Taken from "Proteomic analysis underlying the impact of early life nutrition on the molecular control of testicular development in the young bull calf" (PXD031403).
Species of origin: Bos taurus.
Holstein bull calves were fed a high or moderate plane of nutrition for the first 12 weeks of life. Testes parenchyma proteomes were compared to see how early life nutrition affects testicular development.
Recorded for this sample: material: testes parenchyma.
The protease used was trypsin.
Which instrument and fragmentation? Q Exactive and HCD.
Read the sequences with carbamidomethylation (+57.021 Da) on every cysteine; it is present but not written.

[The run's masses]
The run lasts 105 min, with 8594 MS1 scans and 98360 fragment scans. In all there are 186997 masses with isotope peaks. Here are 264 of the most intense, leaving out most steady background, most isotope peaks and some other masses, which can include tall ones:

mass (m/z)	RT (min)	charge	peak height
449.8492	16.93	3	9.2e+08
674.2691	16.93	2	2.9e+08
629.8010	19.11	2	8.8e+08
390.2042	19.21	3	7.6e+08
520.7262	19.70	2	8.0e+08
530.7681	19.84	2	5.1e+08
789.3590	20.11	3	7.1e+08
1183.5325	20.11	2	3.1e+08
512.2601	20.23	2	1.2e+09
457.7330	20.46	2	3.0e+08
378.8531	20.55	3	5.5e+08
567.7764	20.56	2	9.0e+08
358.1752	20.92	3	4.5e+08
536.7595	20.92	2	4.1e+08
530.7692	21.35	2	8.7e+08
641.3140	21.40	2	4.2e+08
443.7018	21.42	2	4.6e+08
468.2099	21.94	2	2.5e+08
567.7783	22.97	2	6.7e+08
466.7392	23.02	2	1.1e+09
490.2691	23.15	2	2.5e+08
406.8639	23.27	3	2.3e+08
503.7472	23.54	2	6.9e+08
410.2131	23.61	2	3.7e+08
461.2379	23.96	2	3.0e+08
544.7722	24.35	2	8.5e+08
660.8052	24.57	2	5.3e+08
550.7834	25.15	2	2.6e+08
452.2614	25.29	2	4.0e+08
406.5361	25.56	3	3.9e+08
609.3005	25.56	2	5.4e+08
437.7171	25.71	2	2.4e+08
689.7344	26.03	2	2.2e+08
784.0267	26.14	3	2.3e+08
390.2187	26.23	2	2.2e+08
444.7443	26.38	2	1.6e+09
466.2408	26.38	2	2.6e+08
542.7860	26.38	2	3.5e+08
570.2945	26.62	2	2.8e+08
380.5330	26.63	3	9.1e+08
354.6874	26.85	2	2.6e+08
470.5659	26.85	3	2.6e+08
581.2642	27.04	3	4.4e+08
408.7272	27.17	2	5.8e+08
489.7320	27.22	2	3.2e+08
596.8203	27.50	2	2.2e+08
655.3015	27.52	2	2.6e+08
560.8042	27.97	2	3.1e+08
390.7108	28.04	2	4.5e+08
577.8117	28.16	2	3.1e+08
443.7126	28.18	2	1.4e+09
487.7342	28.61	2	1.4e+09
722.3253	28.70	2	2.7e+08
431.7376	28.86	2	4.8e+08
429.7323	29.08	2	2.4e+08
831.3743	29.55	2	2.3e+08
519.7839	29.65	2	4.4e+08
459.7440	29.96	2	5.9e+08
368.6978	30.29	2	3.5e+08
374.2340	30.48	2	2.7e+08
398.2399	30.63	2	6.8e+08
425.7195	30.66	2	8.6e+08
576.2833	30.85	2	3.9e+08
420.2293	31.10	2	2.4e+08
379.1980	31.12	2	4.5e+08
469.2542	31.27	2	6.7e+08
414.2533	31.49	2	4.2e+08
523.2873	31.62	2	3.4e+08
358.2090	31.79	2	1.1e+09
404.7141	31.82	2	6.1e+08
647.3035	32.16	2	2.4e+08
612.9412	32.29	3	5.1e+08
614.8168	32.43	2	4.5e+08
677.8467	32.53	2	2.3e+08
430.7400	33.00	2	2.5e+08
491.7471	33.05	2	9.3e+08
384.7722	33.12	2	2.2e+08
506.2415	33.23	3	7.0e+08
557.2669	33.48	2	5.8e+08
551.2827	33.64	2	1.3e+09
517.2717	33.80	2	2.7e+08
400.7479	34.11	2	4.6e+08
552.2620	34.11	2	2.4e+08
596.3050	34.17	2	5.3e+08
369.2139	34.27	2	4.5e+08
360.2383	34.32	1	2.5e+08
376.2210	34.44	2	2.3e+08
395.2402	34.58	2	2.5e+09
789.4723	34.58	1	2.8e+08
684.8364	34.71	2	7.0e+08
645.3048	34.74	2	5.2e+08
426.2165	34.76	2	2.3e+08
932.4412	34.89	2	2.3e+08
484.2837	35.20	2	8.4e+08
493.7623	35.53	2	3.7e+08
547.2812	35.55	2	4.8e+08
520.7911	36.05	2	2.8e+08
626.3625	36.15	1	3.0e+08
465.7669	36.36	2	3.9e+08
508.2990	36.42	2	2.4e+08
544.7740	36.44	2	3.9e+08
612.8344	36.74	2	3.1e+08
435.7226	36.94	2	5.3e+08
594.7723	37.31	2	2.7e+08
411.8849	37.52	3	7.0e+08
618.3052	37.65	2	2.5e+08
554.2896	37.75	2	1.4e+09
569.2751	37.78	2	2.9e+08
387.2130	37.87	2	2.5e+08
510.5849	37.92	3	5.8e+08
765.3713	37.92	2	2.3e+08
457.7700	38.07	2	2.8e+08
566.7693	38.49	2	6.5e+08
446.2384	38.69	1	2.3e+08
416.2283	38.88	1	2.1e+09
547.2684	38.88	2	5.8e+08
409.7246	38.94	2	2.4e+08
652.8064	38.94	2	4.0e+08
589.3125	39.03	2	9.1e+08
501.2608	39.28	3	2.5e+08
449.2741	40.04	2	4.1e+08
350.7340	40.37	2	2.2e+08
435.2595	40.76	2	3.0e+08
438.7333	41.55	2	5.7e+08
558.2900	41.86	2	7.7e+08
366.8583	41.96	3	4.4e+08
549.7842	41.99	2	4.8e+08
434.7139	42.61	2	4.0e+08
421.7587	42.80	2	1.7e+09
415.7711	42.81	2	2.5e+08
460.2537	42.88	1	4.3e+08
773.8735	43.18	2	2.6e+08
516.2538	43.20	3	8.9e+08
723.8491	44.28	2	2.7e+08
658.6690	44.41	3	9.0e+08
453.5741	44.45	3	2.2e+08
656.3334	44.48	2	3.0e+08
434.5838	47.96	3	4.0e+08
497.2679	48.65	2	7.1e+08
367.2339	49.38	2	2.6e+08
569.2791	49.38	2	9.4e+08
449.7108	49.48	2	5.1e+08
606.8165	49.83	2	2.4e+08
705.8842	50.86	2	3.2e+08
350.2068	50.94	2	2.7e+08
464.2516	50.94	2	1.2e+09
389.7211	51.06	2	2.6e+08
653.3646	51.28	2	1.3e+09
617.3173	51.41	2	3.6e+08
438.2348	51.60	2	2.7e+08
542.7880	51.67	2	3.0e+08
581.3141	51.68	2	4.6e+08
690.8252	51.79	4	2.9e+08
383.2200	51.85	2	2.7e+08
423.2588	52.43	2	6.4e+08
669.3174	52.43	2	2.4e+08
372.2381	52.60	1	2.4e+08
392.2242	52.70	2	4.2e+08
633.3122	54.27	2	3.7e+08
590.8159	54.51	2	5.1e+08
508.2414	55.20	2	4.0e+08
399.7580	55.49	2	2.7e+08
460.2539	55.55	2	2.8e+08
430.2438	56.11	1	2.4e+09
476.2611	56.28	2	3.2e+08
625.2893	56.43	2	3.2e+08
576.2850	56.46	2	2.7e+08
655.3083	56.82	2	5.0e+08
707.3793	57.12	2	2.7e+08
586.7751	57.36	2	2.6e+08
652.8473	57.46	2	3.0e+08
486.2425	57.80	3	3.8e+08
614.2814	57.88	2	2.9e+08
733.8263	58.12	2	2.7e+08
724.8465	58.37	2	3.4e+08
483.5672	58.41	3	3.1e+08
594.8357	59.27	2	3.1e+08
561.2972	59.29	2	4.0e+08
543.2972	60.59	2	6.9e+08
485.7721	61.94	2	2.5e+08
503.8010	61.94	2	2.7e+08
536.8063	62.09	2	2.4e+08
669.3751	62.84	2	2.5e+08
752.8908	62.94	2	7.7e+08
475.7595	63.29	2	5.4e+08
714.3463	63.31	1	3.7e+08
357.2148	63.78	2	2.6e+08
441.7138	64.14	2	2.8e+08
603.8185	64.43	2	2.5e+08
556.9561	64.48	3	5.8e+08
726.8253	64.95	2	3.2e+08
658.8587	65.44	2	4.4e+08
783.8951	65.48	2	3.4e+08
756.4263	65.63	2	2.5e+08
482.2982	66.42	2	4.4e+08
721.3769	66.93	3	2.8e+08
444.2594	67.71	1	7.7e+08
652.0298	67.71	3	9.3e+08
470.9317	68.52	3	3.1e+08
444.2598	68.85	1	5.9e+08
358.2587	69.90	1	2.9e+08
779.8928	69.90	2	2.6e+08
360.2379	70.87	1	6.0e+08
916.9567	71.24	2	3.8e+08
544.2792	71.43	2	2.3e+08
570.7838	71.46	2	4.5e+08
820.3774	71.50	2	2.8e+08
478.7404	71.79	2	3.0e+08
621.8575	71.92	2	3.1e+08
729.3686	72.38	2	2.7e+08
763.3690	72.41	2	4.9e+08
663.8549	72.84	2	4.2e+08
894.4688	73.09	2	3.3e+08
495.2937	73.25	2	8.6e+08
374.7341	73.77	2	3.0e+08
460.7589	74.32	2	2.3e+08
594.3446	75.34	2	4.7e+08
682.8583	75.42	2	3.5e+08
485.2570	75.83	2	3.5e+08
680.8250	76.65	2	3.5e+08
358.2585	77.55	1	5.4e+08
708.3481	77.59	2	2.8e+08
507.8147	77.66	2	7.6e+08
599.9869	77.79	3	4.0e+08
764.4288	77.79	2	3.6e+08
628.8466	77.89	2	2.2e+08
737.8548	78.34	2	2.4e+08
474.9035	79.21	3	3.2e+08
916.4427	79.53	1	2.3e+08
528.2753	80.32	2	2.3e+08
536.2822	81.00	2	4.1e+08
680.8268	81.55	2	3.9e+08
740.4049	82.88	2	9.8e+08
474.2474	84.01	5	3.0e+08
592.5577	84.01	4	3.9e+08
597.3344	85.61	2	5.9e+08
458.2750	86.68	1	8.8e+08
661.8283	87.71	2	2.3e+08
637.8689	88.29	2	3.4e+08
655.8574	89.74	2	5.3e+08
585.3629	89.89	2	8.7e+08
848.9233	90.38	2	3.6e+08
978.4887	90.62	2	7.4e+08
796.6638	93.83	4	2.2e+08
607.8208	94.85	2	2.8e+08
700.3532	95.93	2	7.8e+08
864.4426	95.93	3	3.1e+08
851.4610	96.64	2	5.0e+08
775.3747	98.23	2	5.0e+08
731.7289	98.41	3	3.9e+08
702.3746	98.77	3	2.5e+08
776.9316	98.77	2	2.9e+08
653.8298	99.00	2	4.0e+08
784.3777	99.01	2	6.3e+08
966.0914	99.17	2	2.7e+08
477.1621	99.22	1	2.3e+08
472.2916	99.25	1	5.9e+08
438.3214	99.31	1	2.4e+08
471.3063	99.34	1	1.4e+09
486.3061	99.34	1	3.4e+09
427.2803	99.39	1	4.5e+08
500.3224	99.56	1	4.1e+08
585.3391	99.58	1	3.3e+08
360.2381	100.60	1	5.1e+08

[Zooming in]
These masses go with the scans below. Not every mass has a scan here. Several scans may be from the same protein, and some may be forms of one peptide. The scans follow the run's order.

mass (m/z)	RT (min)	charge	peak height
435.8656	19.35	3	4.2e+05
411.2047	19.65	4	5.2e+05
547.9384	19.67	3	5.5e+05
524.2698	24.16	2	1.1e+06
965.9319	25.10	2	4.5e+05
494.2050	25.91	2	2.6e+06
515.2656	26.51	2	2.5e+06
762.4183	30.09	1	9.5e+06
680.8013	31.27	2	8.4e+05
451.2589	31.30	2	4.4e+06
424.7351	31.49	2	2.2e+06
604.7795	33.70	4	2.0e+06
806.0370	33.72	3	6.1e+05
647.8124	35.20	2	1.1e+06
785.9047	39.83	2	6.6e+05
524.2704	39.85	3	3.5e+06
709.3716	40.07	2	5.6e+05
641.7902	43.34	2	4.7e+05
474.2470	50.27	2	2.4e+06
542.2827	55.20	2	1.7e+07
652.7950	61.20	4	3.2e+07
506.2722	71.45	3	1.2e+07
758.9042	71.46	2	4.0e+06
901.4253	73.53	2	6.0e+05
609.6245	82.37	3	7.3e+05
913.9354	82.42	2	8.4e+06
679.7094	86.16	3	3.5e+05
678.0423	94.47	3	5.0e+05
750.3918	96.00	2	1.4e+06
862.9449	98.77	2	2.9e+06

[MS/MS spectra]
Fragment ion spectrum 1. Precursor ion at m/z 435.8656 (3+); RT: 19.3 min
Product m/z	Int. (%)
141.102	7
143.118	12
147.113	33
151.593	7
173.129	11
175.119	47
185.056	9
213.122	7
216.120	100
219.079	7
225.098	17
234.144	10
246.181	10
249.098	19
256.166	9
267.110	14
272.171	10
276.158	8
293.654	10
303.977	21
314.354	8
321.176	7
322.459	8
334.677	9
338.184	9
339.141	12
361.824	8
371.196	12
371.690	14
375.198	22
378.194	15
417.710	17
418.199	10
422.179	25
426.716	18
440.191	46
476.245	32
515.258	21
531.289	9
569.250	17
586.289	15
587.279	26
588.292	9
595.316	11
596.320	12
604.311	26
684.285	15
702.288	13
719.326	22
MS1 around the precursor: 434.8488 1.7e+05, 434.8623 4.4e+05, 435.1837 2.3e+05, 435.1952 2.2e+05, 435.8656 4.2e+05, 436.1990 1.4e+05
What each peak is:
175.119: y1
375.198: y3
476.245: y4
604.311: y5
719.326: y6
225.098: b2
339.141: b3
440.191: b4
702.288: b6
586.289: y5-H2O
587.279: y5-NH3
293.654: y5-H2O(2+)
422.179: b4-H2O
569.250: b5-H2O
684.285: b6-H2O
Candidates, best first:
#1 HSNTFDQTAER [near certain]
Protein: TSC22 domain family member 2 (TSC22D2, E1BCC2)

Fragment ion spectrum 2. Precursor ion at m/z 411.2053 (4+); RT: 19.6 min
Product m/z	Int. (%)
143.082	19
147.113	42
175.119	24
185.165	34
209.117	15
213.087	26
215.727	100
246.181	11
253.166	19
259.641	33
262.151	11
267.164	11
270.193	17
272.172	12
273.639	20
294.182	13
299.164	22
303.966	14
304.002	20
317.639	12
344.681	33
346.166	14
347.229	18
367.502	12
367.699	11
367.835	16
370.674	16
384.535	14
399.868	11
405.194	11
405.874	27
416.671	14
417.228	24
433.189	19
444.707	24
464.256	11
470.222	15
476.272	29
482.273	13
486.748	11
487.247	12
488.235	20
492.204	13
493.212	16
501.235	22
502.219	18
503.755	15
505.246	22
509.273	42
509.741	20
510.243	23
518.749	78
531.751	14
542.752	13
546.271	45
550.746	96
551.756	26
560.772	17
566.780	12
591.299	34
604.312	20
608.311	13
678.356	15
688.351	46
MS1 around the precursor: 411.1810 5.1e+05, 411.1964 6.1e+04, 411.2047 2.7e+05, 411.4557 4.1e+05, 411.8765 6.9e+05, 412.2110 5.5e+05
What each peak is:
147.113: y1
294.182: y2
509.273: y4
510.243: y15(3+)
488.235: b10(2+)
531.751: b11(2+)
185.165: a2
Candidates, best first:
#1 IVHGTHGSGESATNFK [very likely]
Protein: Tyrosyl-DNA phosphodiesterase 1 (TDP1, A0AAA9T3H0)
Likely also present: IRM(+15.99)EPDETVK, 3+, precursor 411.88. Ions: y2 246.181, b2 270.193, y3 347.229, b3 417.228, y4 476.272, b4 546.271, y5 591.299, y6 688.351

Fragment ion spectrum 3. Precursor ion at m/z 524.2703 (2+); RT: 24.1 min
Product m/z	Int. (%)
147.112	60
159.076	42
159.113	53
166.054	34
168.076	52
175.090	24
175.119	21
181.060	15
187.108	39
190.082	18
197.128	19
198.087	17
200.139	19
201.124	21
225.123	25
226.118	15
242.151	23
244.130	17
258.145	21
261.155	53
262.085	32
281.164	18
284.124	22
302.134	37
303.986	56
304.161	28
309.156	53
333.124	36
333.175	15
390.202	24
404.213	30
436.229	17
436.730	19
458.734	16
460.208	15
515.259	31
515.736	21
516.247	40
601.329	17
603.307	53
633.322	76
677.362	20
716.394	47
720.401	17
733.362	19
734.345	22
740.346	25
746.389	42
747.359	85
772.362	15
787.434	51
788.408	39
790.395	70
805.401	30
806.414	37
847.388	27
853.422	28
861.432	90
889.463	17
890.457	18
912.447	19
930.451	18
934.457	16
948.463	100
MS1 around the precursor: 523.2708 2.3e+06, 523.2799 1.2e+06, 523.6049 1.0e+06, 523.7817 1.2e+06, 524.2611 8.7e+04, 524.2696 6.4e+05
What each peak is:
147.112: y1
390.202: y3
790.395: y7
889.463: y8
159.076: b2
258.145: b3
436.229: y8-H2O(2+)
515.259: precursor-H2O(2+)
Candidates, best first:
#1 SAVGTEINEK [likely]
Protein: Centrosomal protein of 97 kDa (CEP97, A0AAA9T0P8), if the peptide is right
Likely also present: M(+15.99)NALNEVNK, 2+, precursor 524.76. Ions: y2 261.155, b2 262.085, b3 333.124, y5 603.307, y6 716.394, y7 787.434

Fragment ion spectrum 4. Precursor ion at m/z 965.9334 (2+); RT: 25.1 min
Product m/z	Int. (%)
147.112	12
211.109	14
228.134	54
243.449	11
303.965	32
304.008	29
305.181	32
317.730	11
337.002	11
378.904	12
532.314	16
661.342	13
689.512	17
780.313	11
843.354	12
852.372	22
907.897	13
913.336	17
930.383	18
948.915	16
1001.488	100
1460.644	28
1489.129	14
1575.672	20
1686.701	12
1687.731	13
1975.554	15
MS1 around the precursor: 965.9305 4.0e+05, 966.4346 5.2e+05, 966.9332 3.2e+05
What each peak is:
147.112: y1
305.181: y3
532.314: y5
661.342: y6
1001.488: y9
1460.644: y13
1575.672: y14
852.372: y15(2+)
228.134: b2
930.383: b8
1686.701: y15-NH3
843.354: y15-H2O(2+)
907.897: y16-NH3(2+)
211.109: b2-NH3
913.336: b8-NH3
Candidates, best first:
#1 VQQN(+0.98)GNCQPNEENLSAK [near certain]
Protein: Splicing regulatory glutamine/lysine-rich protein 1 (SREK1, E1BDN8)

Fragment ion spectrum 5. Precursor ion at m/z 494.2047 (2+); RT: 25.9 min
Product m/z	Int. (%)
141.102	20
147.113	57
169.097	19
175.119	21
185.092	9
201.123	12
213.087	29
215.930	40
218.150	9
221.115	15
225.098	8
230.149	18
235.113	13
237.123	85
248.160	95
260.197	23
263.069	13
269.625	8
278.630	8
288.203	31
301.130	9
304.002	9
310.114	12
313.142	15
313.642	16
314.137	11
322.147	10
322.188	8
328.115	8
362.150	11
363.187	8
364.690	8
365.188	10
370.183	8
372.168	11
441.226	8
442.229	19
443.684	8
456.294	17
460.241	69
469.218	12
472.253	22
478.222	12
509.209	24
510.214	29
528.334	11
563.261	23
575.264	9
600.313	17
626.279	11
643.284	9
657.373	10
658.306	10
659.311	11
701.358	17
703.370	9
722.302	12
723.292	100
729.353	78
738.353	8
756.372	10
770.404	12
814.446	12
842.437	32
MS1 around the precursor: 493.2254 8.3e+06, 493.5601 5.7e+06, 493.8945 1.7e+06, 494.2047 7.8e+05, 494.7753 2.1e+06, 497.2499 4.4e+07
What each peak is:
175.119: y1
288.203: y2
563.261: y4
723.292: y5
362.150: y5(2+)
443.684: y6(2+)
237.123: a2
Candidates, best first:
#1 TYCCDLR [near certain]
Protein: Mitochondrial carrier homolog 2 (MTCH2, Q9N285)

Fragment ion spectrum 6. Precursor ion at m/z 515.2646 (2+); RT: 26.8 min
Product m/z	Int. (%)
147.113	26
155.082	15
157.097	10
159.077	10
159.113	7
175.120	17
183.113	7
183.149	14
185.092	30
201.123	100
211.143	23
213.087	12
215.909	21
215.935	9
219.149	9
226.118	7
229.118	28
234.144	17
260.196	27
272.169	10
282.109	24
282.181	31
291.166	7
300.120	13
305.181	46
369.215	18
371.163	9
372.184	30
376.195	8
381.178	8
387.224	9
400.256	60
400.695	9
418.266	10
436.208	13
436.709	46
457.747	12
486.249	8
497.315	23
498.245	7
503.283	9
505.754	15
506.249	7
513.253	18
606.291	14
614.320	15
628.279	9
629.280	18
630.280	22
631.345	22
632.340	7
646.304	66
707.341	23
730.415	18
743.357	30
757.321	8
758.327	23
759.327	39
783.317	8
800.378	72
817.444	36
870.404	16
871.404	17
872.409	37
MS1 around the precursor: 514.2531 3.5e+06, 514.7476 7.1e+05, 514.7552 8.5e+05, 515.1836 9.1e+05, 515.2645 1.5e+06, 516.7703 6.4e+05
What each peak is:
147.113: y1
260.196: y2
201.123: b2
183.113: b2-H2O
506.249: precursor-H2O(2+)
Candidates, best first:
#1 SLGANPDDLK [very likely]
Protein: Kinesin-like protein KIF16B (KIF16B, A0AAA9S4B2)

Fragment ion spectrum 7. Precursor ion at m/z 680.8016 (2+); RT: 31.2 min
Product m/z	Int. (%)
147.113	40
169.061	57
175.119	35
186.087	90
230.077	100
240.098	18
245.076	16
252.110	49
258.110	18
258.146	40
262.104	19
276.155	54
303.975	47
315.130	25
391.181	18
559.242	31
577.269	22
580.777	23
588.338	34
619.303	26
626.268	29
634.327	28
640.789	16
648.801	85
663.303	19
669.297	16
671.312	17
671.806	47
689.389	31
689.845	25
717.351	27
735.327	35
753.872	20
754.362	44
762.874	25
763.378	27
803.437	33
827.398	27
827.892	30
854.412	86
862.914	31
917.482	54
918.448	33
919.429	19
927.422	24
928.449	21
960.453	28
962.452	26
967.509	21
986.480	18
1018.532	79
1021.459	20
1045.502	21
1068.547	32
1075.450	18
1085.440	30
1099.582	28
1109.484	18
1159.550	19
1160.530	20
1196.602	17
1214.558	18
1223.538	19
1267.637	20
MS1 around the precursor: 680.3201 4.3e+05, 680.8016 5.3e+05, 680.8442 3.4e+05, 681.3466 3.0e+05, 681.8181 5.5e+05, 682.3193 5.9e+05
What each peak is:
147.113: y1
276.155: y2
391.181: y3
577.269: y4
735.327: y6
962.452: y8
1109.484: y9
1223.538: y10
252.110: b2
626.268: b5
1085.440: b9
258.146: y2-H2O
559.242: y4-H2O
648.801: precursor-CH4SO(2+)
671.806: precursor-H2O(2+)
Candidates, best first:
#1 HNM(+15.99)NIGTWDEK [near certain]
Protein: YTH domain-containing family protein (YTHDF3, A0A3Q1MIT1)

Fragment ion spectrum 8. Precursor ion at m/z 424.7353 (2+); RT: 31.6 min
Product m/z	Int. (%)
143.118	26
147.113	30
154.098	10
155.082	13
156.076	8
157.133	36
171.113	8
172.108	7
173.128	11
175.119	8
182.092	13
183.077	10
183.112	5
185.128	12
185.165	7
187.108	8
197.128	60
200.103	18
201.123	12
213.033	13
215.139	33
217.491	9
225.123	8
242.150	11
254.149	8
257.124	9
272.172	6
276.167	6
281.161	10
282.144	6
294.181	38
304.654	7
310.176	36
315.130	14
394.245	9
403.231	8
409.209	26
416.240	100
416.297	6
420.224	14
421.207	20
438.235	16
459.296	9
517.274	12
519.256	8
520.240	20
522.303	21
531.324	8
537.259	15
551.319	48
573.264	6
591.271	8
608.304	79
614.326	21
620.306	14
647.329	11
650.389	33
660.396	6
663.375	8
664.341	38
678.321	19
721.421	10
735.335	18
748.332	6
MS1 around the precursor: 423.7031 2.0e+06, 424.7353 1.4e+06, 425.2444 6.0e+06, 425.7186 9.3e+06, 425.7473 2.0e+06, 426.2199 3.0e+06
What each peak is:
147.113: y1
403.231: y4
517.274: y5
664.341: y6
185.128: b2
157.133: a2
Candidates, best first:
#1 ALFNGAQK [very likely]
Protein: Protein transport protein Sec61 subunit alpha isoform 1 (SEC61A1, Q5EA68) (or a close relative)

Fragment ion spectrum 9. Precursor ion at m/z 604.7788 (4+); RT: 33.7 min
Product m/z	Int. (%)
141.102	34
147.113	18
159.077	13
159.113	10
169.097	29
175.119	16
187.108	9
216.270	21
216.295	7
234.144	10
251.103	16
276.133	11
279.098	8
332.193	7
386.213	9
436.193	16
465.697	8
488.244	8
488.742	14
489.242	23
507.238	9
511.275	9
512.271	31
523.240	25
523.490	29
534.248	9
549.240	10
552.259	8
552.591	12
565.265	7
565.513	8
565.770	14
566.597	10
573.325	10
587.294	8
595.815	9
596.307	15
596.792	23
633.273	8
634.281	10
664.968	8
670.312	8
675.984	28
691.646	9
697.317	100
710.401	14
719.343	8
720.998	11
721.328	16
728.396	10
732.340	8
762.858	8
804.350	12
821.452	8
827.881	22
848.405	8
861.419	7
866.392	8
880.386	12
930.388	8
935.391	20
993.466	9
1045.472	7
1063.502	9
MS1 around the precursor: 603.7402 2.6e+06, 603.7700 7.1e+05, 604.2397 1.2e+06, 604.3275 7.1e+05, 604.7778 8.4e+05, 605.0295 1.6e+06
What each peak is:
175.119: y1
880.386: y7
993.466: y8
565.770: y9(2+)
827.881: y15(2+)
552.259: y15(3+)
664.968: y19(3+)
1045.472: y20(2+)
697.317: y20(3+)
720.998: y21(3+)
565.265: y22(4+)
159.077: b2
436.193: int(PGSGH)
552.591: y15(3+) M+1
565.513: y22(4+) M+1
721.328: y21(3+) M+1
Candidates, best first:
#1 ASPAPGSGHPDGPGTHLEM(+15.99)NSLDR [very likely]
Protein: Mitochondrial import receptor subunit TOM70 (TOMM70, Q08E34)

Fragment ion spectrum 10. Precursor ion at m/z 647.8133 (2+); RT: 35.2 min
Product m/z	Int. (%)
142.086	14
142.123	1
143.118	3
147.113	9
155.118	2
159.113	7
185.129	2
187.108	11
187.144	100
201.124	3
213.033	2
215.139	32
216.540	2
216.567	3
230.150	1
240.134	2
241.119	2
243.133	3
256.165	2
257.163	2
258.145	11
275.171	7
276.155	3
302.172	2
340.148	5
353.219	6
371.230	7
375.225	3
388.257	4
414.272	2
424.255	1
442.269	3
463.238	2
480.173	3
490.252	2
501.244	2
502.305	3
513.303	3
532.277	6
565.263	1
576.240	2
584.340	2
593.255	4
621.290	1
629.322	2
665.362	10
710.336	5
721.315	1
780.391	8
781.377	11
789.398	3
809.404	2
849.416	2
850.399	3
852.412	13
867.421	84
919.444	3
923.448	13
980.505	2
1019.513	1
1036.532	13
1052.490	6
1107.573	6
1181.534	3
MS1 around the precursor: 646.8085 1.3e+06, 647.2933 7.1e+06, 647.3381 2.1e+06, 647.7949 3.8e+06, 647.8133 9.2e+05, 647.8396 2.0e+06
What each peak is:
147.113: y1
809.404: y6
1052.490: y8
1181.534: y9
243.133: b2
340.148: b3-NH3
215.139: a2
Candidates, best first:
#1 IENEEQEYIK [toss-up]
#2 IEARCFQNEK [long shot]
The fragments do not clearly separate these candidates.
Protein: Annexin A1 (ANXA1, P46193), if the peptide is right

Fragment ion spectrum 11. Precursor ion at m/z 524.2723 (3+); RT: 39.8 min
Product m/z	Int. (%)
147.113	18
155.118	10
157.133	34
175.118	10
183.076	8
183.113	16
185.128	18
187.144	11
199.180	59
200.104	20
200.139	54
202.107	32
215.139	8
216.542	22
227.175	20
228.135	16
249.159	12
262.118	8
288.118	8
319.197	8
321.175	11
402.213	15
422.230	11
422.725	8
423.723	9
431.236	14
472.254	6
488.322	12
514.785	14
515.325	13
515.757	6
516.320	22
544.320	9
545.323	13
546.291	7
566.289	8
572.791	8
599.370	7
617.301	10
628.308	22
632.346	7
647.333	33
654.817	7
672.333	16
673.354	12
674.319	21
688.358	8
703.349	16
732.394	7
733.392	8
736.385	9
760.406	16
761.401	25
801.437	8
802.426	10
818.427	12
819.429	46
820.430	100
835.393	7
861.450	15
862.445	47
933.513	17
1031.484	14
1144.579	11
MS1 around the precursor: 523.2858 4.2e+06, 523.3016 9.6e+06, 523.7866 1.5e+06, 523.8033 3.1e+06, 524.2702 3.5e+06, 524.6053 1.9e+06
What each peak is:
147.113: y1
566.289: y4
703.349: y5
802.426: y6
1031.484: y8
1144.579: y9
572.791: y9(2+)
672.333: y11(2+)
228.135: b2
628.308: y10-NH3(2+)
200.139: a2
Candidates, best first:
#1 NLAQLNDVHQQYK [near certain]
Protein: Coiled-coil domain containing 134 (CCDC134, E1BFW1)

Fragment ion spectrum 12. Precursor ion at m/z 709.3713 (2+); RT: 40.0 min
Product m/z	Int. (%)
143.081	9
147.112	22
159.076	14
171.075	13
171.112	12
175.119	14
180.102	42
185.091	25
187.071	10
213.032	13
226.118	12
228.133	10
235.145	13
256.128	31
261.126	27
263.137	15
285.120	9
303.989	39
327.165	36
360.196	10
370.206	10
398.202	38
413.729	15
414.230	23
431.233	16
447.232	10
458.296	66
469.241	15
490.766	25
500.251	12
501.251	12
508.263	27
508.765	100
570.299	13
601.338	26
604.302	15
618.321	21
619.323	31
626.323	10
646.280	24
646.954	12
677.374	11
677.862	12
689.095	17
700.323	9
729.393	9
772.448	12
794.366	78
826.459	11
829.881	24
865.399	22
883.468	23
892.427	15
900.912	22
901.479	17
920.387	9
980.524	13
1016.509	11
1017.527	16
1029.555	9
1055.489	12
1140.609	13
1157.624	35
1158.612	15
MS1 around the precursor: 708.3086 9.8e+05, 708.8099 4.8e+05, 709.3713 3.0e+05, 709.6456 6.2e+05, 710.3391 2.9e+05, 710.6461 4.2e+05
What each peak is:
147.112: y1
458.296: y4
772.448: y7
1029.555: y9
261.126: b2
646.280: b5
570.299: y10-H2O(2+)
677.374: precursor-CH4SO(2+)
Candidates, best first:
#1 IM(+15.99)QQETNVPTLK [very likely]
Protein: Nuclear FMR1 interacting protein 2 (NUFIP2, A0AAA9TDA2)

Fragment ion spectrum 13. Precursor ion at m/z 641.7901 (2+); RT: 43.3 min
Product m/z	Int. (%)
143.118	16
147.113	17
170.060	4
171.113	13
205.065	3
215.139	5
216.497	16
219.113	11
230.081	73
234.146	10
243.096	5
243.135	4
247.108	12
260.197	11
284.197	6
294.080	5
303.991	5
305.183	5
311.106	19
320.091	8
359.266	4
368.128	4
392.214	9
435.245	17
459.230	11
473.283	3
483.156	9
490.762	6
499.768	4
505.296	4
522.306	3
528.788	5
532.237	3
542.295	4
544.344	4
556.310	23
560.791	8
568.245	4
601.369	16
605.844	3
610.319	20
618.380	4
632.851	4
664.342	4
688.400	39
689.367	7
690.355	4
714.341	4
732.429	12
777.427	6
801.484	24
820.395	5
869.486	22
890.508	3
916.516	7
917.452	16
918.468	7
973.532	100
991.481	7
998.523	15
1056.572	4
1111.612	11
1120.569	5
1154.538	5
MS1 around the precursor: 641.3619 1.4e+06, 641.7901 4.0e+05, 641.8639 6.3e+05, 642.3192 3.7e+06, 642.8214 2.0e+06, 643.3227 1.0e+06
What each peak is:
473.283: y4
820.395: y7
917.452: y8
459.230: y8(2+)
Candidates, best first:
#1 SDYPMTDGQLR [very likely]
Protein: Ubiquitin domain-containing protein 2 (UBTD2, Q5EAE3) (or a close relative)
Likely also present: YM(+15.99)GDLSGGQVLK, 2+, precursor 642.32. Ions: y1 147.113, y2 260.197, b2 311.106, y3 359.266, b3 368.128, b4 483.156, y5 544.344, y6 601.369, y7 688.400, y8 801.484, y9 916.516, y10 973.532, y11 1120.569

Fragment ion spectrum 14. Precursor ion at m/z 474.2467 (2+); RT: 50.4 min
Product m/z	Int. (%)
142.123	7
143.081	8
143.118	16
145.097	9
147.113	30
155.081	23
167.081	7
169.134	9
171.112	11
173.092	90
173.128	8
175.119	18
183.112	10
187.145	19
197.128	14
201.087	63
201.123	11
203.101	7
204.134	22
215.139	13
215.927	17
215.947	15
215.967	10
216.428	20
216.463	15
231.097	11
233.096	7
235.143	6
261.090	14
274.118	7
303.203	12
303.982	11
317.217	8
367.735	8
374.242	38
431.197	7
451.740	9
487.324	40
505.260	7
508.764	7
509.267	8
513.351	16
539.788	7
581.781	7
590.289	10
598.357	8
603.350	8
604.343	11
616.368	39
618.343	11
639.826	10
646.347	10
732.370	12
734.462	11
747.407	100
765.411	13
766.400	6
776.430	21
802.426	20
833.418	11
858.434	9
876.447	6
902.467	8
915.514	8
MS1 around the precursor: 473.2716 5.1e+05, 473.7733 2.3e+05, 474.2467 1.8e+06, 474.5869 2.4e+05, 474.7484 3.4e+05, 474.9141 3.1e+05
What each peak is:
147.113: y1
204.134: y2
317.217: y3
374.242: y4
487.324: y5
616.368: y6
747.407: y7
876.447: y8
201.087: b2
598.357: y6-H2O
858.434: y8-H2O
173.092: a2
143.118: int(LG-CO)
171.112: int(LG)
233.096: int(EM-CO)
261.090: int(EM)
431.197: int(MELG)
Candidates, best first:
#1 AEMELGLGK [near certain]
Protein: hexokinase (HK1, A0A3Q1M0F0)

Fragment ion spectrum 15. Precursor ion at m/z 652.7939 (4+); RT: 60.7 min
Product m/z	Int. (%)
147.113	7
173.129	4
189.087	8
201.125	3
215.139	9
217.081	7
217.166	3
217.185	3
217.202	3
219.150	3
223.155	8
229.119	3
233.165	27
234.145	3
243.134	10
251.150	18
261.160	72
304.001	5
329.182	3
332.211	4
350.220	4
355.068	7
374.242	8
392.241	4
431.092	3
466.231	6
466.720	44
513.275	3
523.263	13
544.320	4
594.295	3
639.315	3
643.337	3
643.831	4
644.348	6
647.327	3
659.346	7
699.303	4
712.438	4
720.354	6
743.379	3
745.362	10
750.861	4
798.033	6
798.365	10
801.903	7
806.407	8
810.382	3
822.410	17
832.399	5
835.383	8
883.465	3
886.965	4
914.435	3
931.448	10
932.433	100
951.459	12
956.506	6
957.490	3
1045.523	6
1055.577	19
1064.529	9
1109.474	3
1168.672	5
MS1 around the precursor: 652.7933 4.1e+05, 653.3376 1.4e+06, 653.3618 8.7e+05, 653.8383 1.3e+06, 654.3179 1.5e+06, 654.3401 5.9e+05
What each peak is:
147.113: y1
883.465: y8
513.275: y10(2+)
750.861: y14(2+)
832.399: y15(2+)
798.033: y21(3+)
217.081: b2
201.125: y2-NH3
329.182: y6-H2O(2+)
189.087: a2
798.365: y21(3+) M+1
Candidates, best first:
#1 SEM(+15.99)EMAHLYSLCDAAHAQTEVAK [toss-up]
#2 SEMEM(+15.99)AHLYSLCDAAHAQTEVAK [toss-up]
Too few site-determining ions to place the modification firmly.
Protein: Mitochondrial import receptor subunit TOM70 (TOMM70, Q08E34)
Likely also present: HLVDEPQNLIK, 2+, precursor 653.36. Ions: b2 251.150, b3 350.220, y6 712.438, y8 956.506, y9 1055.577

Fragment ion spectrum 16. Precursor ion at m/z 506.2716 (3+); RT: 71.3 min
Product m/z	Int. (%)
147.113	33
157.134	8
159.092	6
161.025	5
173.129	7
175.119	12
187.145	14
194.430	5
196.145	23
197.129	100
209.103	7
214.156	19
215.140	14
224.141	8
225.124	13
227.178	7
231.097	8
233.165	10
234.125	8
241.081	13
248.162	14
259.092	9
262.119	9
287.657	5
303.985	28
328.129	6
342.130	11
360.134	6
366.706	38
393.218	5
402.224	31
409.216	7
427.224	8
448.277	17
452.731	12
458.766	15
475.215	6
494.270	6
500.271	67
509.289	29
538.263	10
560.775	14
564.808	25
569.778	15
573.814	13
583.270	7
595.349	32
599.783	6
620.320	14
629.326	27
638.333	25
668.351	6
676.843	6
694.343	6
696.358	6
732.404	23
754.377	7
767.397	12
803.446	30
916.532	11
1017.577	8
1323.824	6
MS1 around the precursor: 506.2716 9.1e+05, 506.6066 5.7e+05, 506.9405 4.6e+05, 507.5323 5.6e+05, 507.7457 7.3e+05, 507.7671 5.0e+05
What each peak is:
147.113: y1
248.162: y2
448.277: y4
595.349: y5
732.404: y6
366.706: y6(2+)
803.446: y7
402.224: y7(2+)
916.532: y8
458.766: y8(2+)
1017.577: y9
509.289: y9(2+)
573.814: y10(2+)
638.333: y11(2+)
393.218: y7-H2O(2+)
564.808: y10-H2O(2+)
629.326: y11-H2O(2+)
224.141: b2-H2O
225.124: b2-NH3
583.270: b5-H2O
696.358: b6-H2O
767.397: b7-H2O
452.731: b8-H2O(2+)
569.778: b10-H2O(2+)
676.843: b12-H2O(2+)
214.156: a2
500.271: precursor-H2O(3+)
187.145: int(TL-CO)
197.129: int(TL-H2O)
209.103: int(AH)
215.140: int(TL)
231.097: int(ET)
241.081: int(EE-H2O)
259.092: int(EE)
Candidates, best first:
#1 QIEETLAHFSLTK [near certain]
Protein: hexokinase (HK1, A0A3Q1M0F0)

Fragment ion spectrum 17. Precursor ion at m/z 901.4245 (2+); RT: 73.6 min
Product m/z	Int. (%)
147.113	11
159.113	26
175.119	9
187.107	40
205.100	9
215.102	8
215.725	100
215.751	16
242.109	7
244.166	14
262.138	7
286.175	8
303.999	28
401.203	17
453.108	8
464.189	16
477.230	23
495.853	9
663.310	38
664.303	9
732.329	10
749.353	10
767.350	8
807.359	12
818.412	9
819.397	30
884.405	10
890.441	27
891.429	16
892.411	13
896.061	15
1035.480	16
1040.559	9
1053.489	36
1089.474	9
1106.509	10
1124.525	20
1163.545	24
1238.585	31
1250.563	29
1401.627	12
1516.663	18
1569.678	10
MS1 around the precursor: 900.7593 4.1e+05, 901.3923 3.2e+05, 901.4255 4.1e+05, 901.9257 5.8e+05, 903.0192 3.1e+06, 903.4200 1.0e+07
What each peak is:
147.113: y1
262.138: y2
477.230: y4
663.310: y5
819.397: y7
890.441: y8
1053.489: y9
1124.525: y10
1238.585: y11
1401.627: y12
1516.663: y13
187.107: b2
286.175: b3
401.203: b4
749.353: b7
1035.480: y9-H2O
1106.509: y10-H2O
732.329: b7-NH3
159.113: a2
892.411: precursor-H2O(2+)
215.102: int(VD)
Candidates, best first:
#1 SVVDYNAYAGVWSQDK [near certain]
Protein: YTH domain-containing family protein (YTHDF3, A0A3Q1MIT1)

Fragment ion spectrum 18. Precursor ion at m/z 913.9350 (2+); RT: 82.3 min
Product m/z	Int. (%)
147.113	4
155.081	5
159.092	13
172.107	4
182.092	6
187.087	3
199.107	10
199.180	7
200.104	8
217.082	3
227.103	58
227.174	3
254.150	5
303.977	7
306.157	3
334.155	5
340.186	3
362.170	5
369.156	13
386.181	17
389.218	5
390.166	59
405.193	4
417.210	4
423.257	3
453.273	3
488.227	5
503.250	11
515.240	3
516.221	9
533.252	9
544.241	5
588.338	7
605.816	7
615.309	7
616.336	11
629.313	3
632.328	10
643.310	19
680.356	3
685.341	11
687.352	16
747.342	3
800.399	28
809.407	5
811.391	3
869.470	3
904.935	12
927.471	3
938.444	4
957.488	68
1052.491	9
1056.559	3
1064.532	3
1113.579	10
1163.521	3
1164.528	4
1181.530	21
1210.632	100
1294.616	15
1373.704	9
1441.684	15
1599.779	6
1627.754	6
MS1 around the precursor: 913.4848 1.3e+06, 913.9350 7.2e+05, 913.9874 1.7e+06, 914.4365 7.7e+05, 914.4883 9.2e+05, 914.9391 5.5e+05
What each peak is:
147.113: y1
423.257: y3
680.356: y5
809.407: y6
938.444: y7
1052.491: y8
1181.530: y9
1294.616: y10
1441.684: y11
1627.754: y12
200.104: b2
386.181: b3
533.252: b4
1163.521: y9-H2O
182.092: b2-H2O
369.156: b3-NH3
515.240: b4-H2O
516.221: b4-NH3
629.313: b5-NH3
172.107: a2
904.935: precursor-H2O(2+)
405.193: int(AWF)
159.092: W immonium
1164.528: y9-H2O M+1
Candidates, best first:
#1 QAWFIENEEQEYIK [near certain]
Protein: Annexin A1 (ANXA1, P46193)

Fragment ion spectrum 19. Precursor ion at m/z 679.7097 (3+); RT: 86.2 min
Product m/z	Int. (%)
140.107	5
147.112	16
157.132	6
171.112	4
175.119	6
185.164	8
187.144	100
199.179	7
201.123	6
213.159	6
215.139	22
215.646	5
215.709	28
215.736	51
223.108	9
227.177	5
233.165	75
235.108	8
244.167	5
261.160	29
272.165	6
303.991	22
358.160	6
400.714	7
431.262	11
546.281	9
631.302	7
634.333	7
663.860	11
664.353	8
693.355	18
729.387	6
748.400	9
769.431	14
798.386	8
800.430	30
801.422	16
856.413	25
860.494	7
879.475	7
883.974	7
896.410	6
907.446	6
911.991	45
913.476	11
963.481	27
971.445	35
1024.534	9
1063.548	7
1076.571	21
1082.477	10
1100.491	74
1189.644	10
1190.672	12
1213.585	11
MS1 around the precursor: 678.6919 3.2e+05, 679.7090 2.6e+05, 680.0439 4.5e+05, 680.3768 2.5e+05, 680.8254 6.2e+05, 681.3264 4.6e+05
What each peak is:
175.119: y1
800.430: y7
400.714: y7(2+)
963.481: y8
1076.571: y9
1189.644: y10
663.860: y11(2+)
911.991: y17(2+)
215.139: b2
272.165: b3
187.144: a2
244.167: a3
Candidates, best first:
#1 TLGSAAPLHLIYPSVENVR [very likely]
Protein: Tyrosyl-DNA phosphodiesterase 1 (TDP1, A0AAA9T3H0)

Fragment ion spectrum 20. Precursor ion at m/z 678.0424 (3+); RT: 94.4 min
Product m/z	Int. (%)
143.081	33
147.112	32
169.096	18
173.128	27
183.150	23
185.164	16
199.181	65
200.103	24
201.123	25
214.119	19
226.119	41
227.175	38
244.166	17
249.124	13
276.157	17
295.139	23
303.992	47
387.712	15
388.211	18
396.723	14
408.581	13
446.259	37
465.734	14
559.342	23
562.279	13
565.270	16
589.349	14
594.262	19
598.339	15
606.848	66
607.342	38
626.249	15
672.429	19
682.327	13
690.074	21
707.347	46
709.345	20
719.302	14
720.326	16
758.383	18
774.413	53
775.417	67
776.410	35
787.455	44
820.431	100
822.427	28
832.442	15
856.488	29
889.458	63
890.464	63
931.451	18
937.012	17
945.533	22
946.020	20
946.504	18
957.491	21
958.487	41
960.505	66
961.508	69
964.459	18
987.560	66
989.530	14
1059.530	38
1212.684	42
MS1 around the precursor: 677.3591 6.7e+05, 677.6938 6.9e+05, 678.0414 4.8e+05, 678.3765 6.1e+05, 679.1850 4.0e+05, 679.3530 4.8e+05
What each peak is:
147.112: y1
276.157: y2
446.259: y4
559.342: y5
672.429: y6
787.455: y7
987.560: y9
1212.684: y11
606.848: y11(2+)
945.533: y18(2+)
143.081: b2
214.119: b3
594.262: b7
707.347: b8
820.431: b9
822.427: b17(2+)
598.339: y11-NH3(2+)
937.012: y18-NH3(2+)
Candidates, best first:
#1 AAAEGGHIIPQSLDLLGLEK [near certain]
Protein: Tyrosyl-DNA phosphodiesterase 2 (TDP2, A7YWI9)
Likely also present: LISLTDENALAGNEELTVK, 3+, precursor 677.36. Ions: b2 227.175, y7 832.442, y8 889.458, b9 957.491, y9 960.505

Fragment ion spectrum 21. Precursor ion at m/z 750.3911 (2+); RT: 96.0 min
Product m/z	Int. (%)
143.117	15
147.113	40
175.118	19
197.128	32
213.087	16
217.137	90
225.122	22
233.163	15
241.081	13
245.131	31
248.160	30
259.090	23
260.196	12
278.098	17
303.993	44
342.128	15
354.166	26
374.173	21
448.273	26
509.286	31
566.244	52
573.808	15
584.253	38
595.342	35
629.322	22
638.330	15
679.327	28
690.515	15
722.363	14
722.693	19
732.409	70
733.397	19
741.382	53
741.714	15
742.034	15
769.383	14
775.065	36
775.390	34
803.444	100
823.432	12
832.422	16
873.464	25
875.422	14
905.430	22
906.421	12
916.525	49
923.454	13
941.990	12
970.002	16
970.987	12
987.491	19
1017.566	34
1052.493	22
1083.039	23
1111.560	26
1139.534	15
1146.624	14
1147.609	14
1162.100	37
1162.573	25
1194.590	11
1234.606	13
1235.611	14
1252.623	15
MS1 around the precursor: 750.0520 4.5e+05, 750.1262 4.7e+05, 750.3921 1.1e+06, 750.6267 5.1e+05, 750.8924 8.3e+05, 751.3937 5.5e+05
Relative to scan 16, this peptide measures about 17.03 Da lighter. Shared peaks include scan 16's y5, y6, y7, y8, y9, y9(2+), y10(2+) and y11(2+).
What each peak is:
147.113: y1
248.160: y2
448.273: y4
595.342: y5
732.409: y6
803.444: y7
916.525: y8
1017.566: y9
509.286: y9(2+)
1146.624: y10
573.808: y10(2+)
638.330: y11(2+)
225.122: b2
354.166: b3
584.253: b5
905.430: b8
1052.493: b9
1139.534: b10
1252.623: b11
629.322: y11-H2O(2+)
566.244: b5-H2O
679.327: b6-H2O
1234.606: b11-H2O
197.128: a2
741.382: precursor-H2O(2+)
241.081: int(EE-H2O)
259.090: int(EE)
1235.611: b11-H2O M+1
Candidates, best first:
#1 (-17.03)-QIEETLAHFSLTK [near certain]
Protein: hexokinase (HK1, A0A3Q1M0F0)

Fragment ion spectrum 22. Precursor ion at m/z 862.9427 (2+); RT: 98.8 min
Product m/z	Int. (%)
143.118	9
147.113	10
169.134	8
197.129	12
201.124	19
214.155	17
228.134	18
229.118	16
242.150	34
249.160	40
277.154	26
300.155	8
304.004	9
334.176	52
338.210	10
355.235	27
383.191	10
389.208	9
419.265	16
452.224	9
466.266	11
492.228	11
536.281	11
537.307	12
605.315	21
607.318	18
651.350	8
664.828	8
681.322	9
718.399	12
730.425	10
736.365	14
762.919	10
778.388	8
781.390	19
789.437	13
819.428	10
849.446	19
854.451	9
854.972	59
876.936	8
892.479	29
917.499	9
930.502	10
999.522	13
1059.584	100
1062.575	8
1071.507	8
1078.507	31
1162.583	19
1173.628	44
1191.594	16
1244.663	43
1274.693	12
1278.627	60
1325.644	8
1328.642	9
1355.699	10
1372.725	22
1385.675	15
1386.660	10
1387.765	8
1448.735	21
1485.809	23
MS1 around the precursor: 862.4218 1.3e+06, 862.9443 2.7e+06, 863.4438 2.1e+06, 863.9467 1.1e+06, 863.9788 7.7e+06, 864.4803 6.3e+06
What each peak is:
147.113: y1
492.228: y4
605.315: y5
718.399: y6
789.437: y7
1078.507: y9
1191.594: y10
1278.627: y11
1448.735: y13
277.154: b2
334.176: b3
249.160: a2
Candidates, best first:
#1 LYGISLCQ(+0.98)AILDETK [near certain]
Protein: Annexin A1 (ANXA1, P46193)

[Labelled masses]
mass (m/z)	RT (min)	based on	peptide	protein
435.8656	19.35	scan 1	HSNTFDQTAER	TSC22D2
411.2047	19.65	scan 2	IVHGTHGSGESATNFK	TDP1
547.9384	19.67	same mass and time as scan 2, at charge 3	IVHGTHGSGESATNFK	TDP1
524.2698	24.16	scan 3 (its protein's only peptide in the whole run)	SAVGTEINEK (uncertain)	CEP97, if the peptide is right (rests on one peptide)
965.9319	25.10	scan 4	VQQN(+0.98)GNCQPNEENLSAK	SREK1
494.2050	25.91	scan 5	TYCCDLR	MTCH2
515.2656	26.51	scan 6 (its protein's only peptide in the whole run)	SLGANPDDLK	KIF16B (rests on one peptide)
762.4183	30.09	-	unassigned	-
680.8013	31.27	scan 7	HNM(+15.99)NIGTWDEK	YTHDF3
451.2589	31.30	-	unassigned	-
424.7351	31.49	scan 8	ALFNGAQK	SEC61A1 (or a close relative)
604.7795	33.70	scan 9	ASPAPGSGHPDGPGTHLEM(+15.99)NSLDR	TOMM70
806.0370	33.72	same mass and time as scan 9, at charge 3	ASPAPGSGHPDGPGTHLEM(+15.99)NSLDR	TOMM70
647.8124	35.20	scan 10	IENEEQEYIK (only a guess)	ANXA1, if the peptide is right
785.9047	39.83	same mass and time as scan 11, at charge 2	NLAQLNDVHQQYK	CCDC134
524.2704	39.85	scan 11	NLAQLNDVHQQYK	CCDC134
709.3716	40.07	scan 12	IM(+15.99)QQETNVPTLK	NUFIP2
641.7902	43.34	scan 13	SDYPMTDGQLR	UBTD2 (or a close relative)
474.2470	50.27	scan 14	AEMELGLGK	HK1
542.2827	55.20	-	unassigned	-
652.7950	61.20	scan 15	SEM(+15.99)EMAHLYSLCDAAHAQTEVAK (site uncertain)	TOMM70
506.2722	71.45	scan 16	QIEETLAHFSLTK	HK1
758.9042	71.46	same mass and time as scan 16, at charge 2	QIEETLAHFSLTK	HK1
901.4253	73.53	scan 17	SVVDYNAYAGVWSQDK	YTHDF3
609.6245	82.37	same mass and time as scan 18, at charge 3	QAWFIENEEQEYIK	ANXA1
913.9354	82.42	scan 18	QAWFIENEEQEYIK	ANXA1
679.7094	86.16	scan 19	TLGSAAPLHLIYPSVENVR	TDP1
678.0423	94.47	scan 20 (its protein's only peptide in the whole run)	AAAEGGHIIPQSLDLLGLEK	TDP2 (rests on one peptide)
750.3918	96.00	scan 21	(-17.03)-QIEETLAHFSLTK	HK1
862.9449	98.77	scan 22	LYGISLCQ(+0.98)AILDETK	ANXA1

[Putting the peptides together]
- Scans 2 and 19: 2 peptides of Tyrosyl-DNA phosphodiesterase 1 (TDP1, A0AAA9T3H0). These scans cover residues 309-324 and 433-451 of its 659 residues.
- Scans 7 and 17: 2 peptides of YTH domain-containing family protein (YTHDF3, A0A3Q1MIT1). These scans cover residues 272-282 and 481-496 of its 629 residues.
- Scans 9 and 15: 2 peptides of Mitochondrial import receptor subunit TOM70 (TOMM70, Q08E34). These scans cover residues 91-114 and 578-600 of its 609 residues.
- Scans 14, 16 and 21: 2 peptides of hexokinase (HK1, A0A3Q1M0F0). These scans cover residues 547-559 and 571-579 of its 995 residues.
- Scans 18 and 22: 2 peptides of Annexin A1 (ANXA1, P46193). These scans cover residues 10-23 and 318-332 of its 346 residues. Scan 10 may belong here too.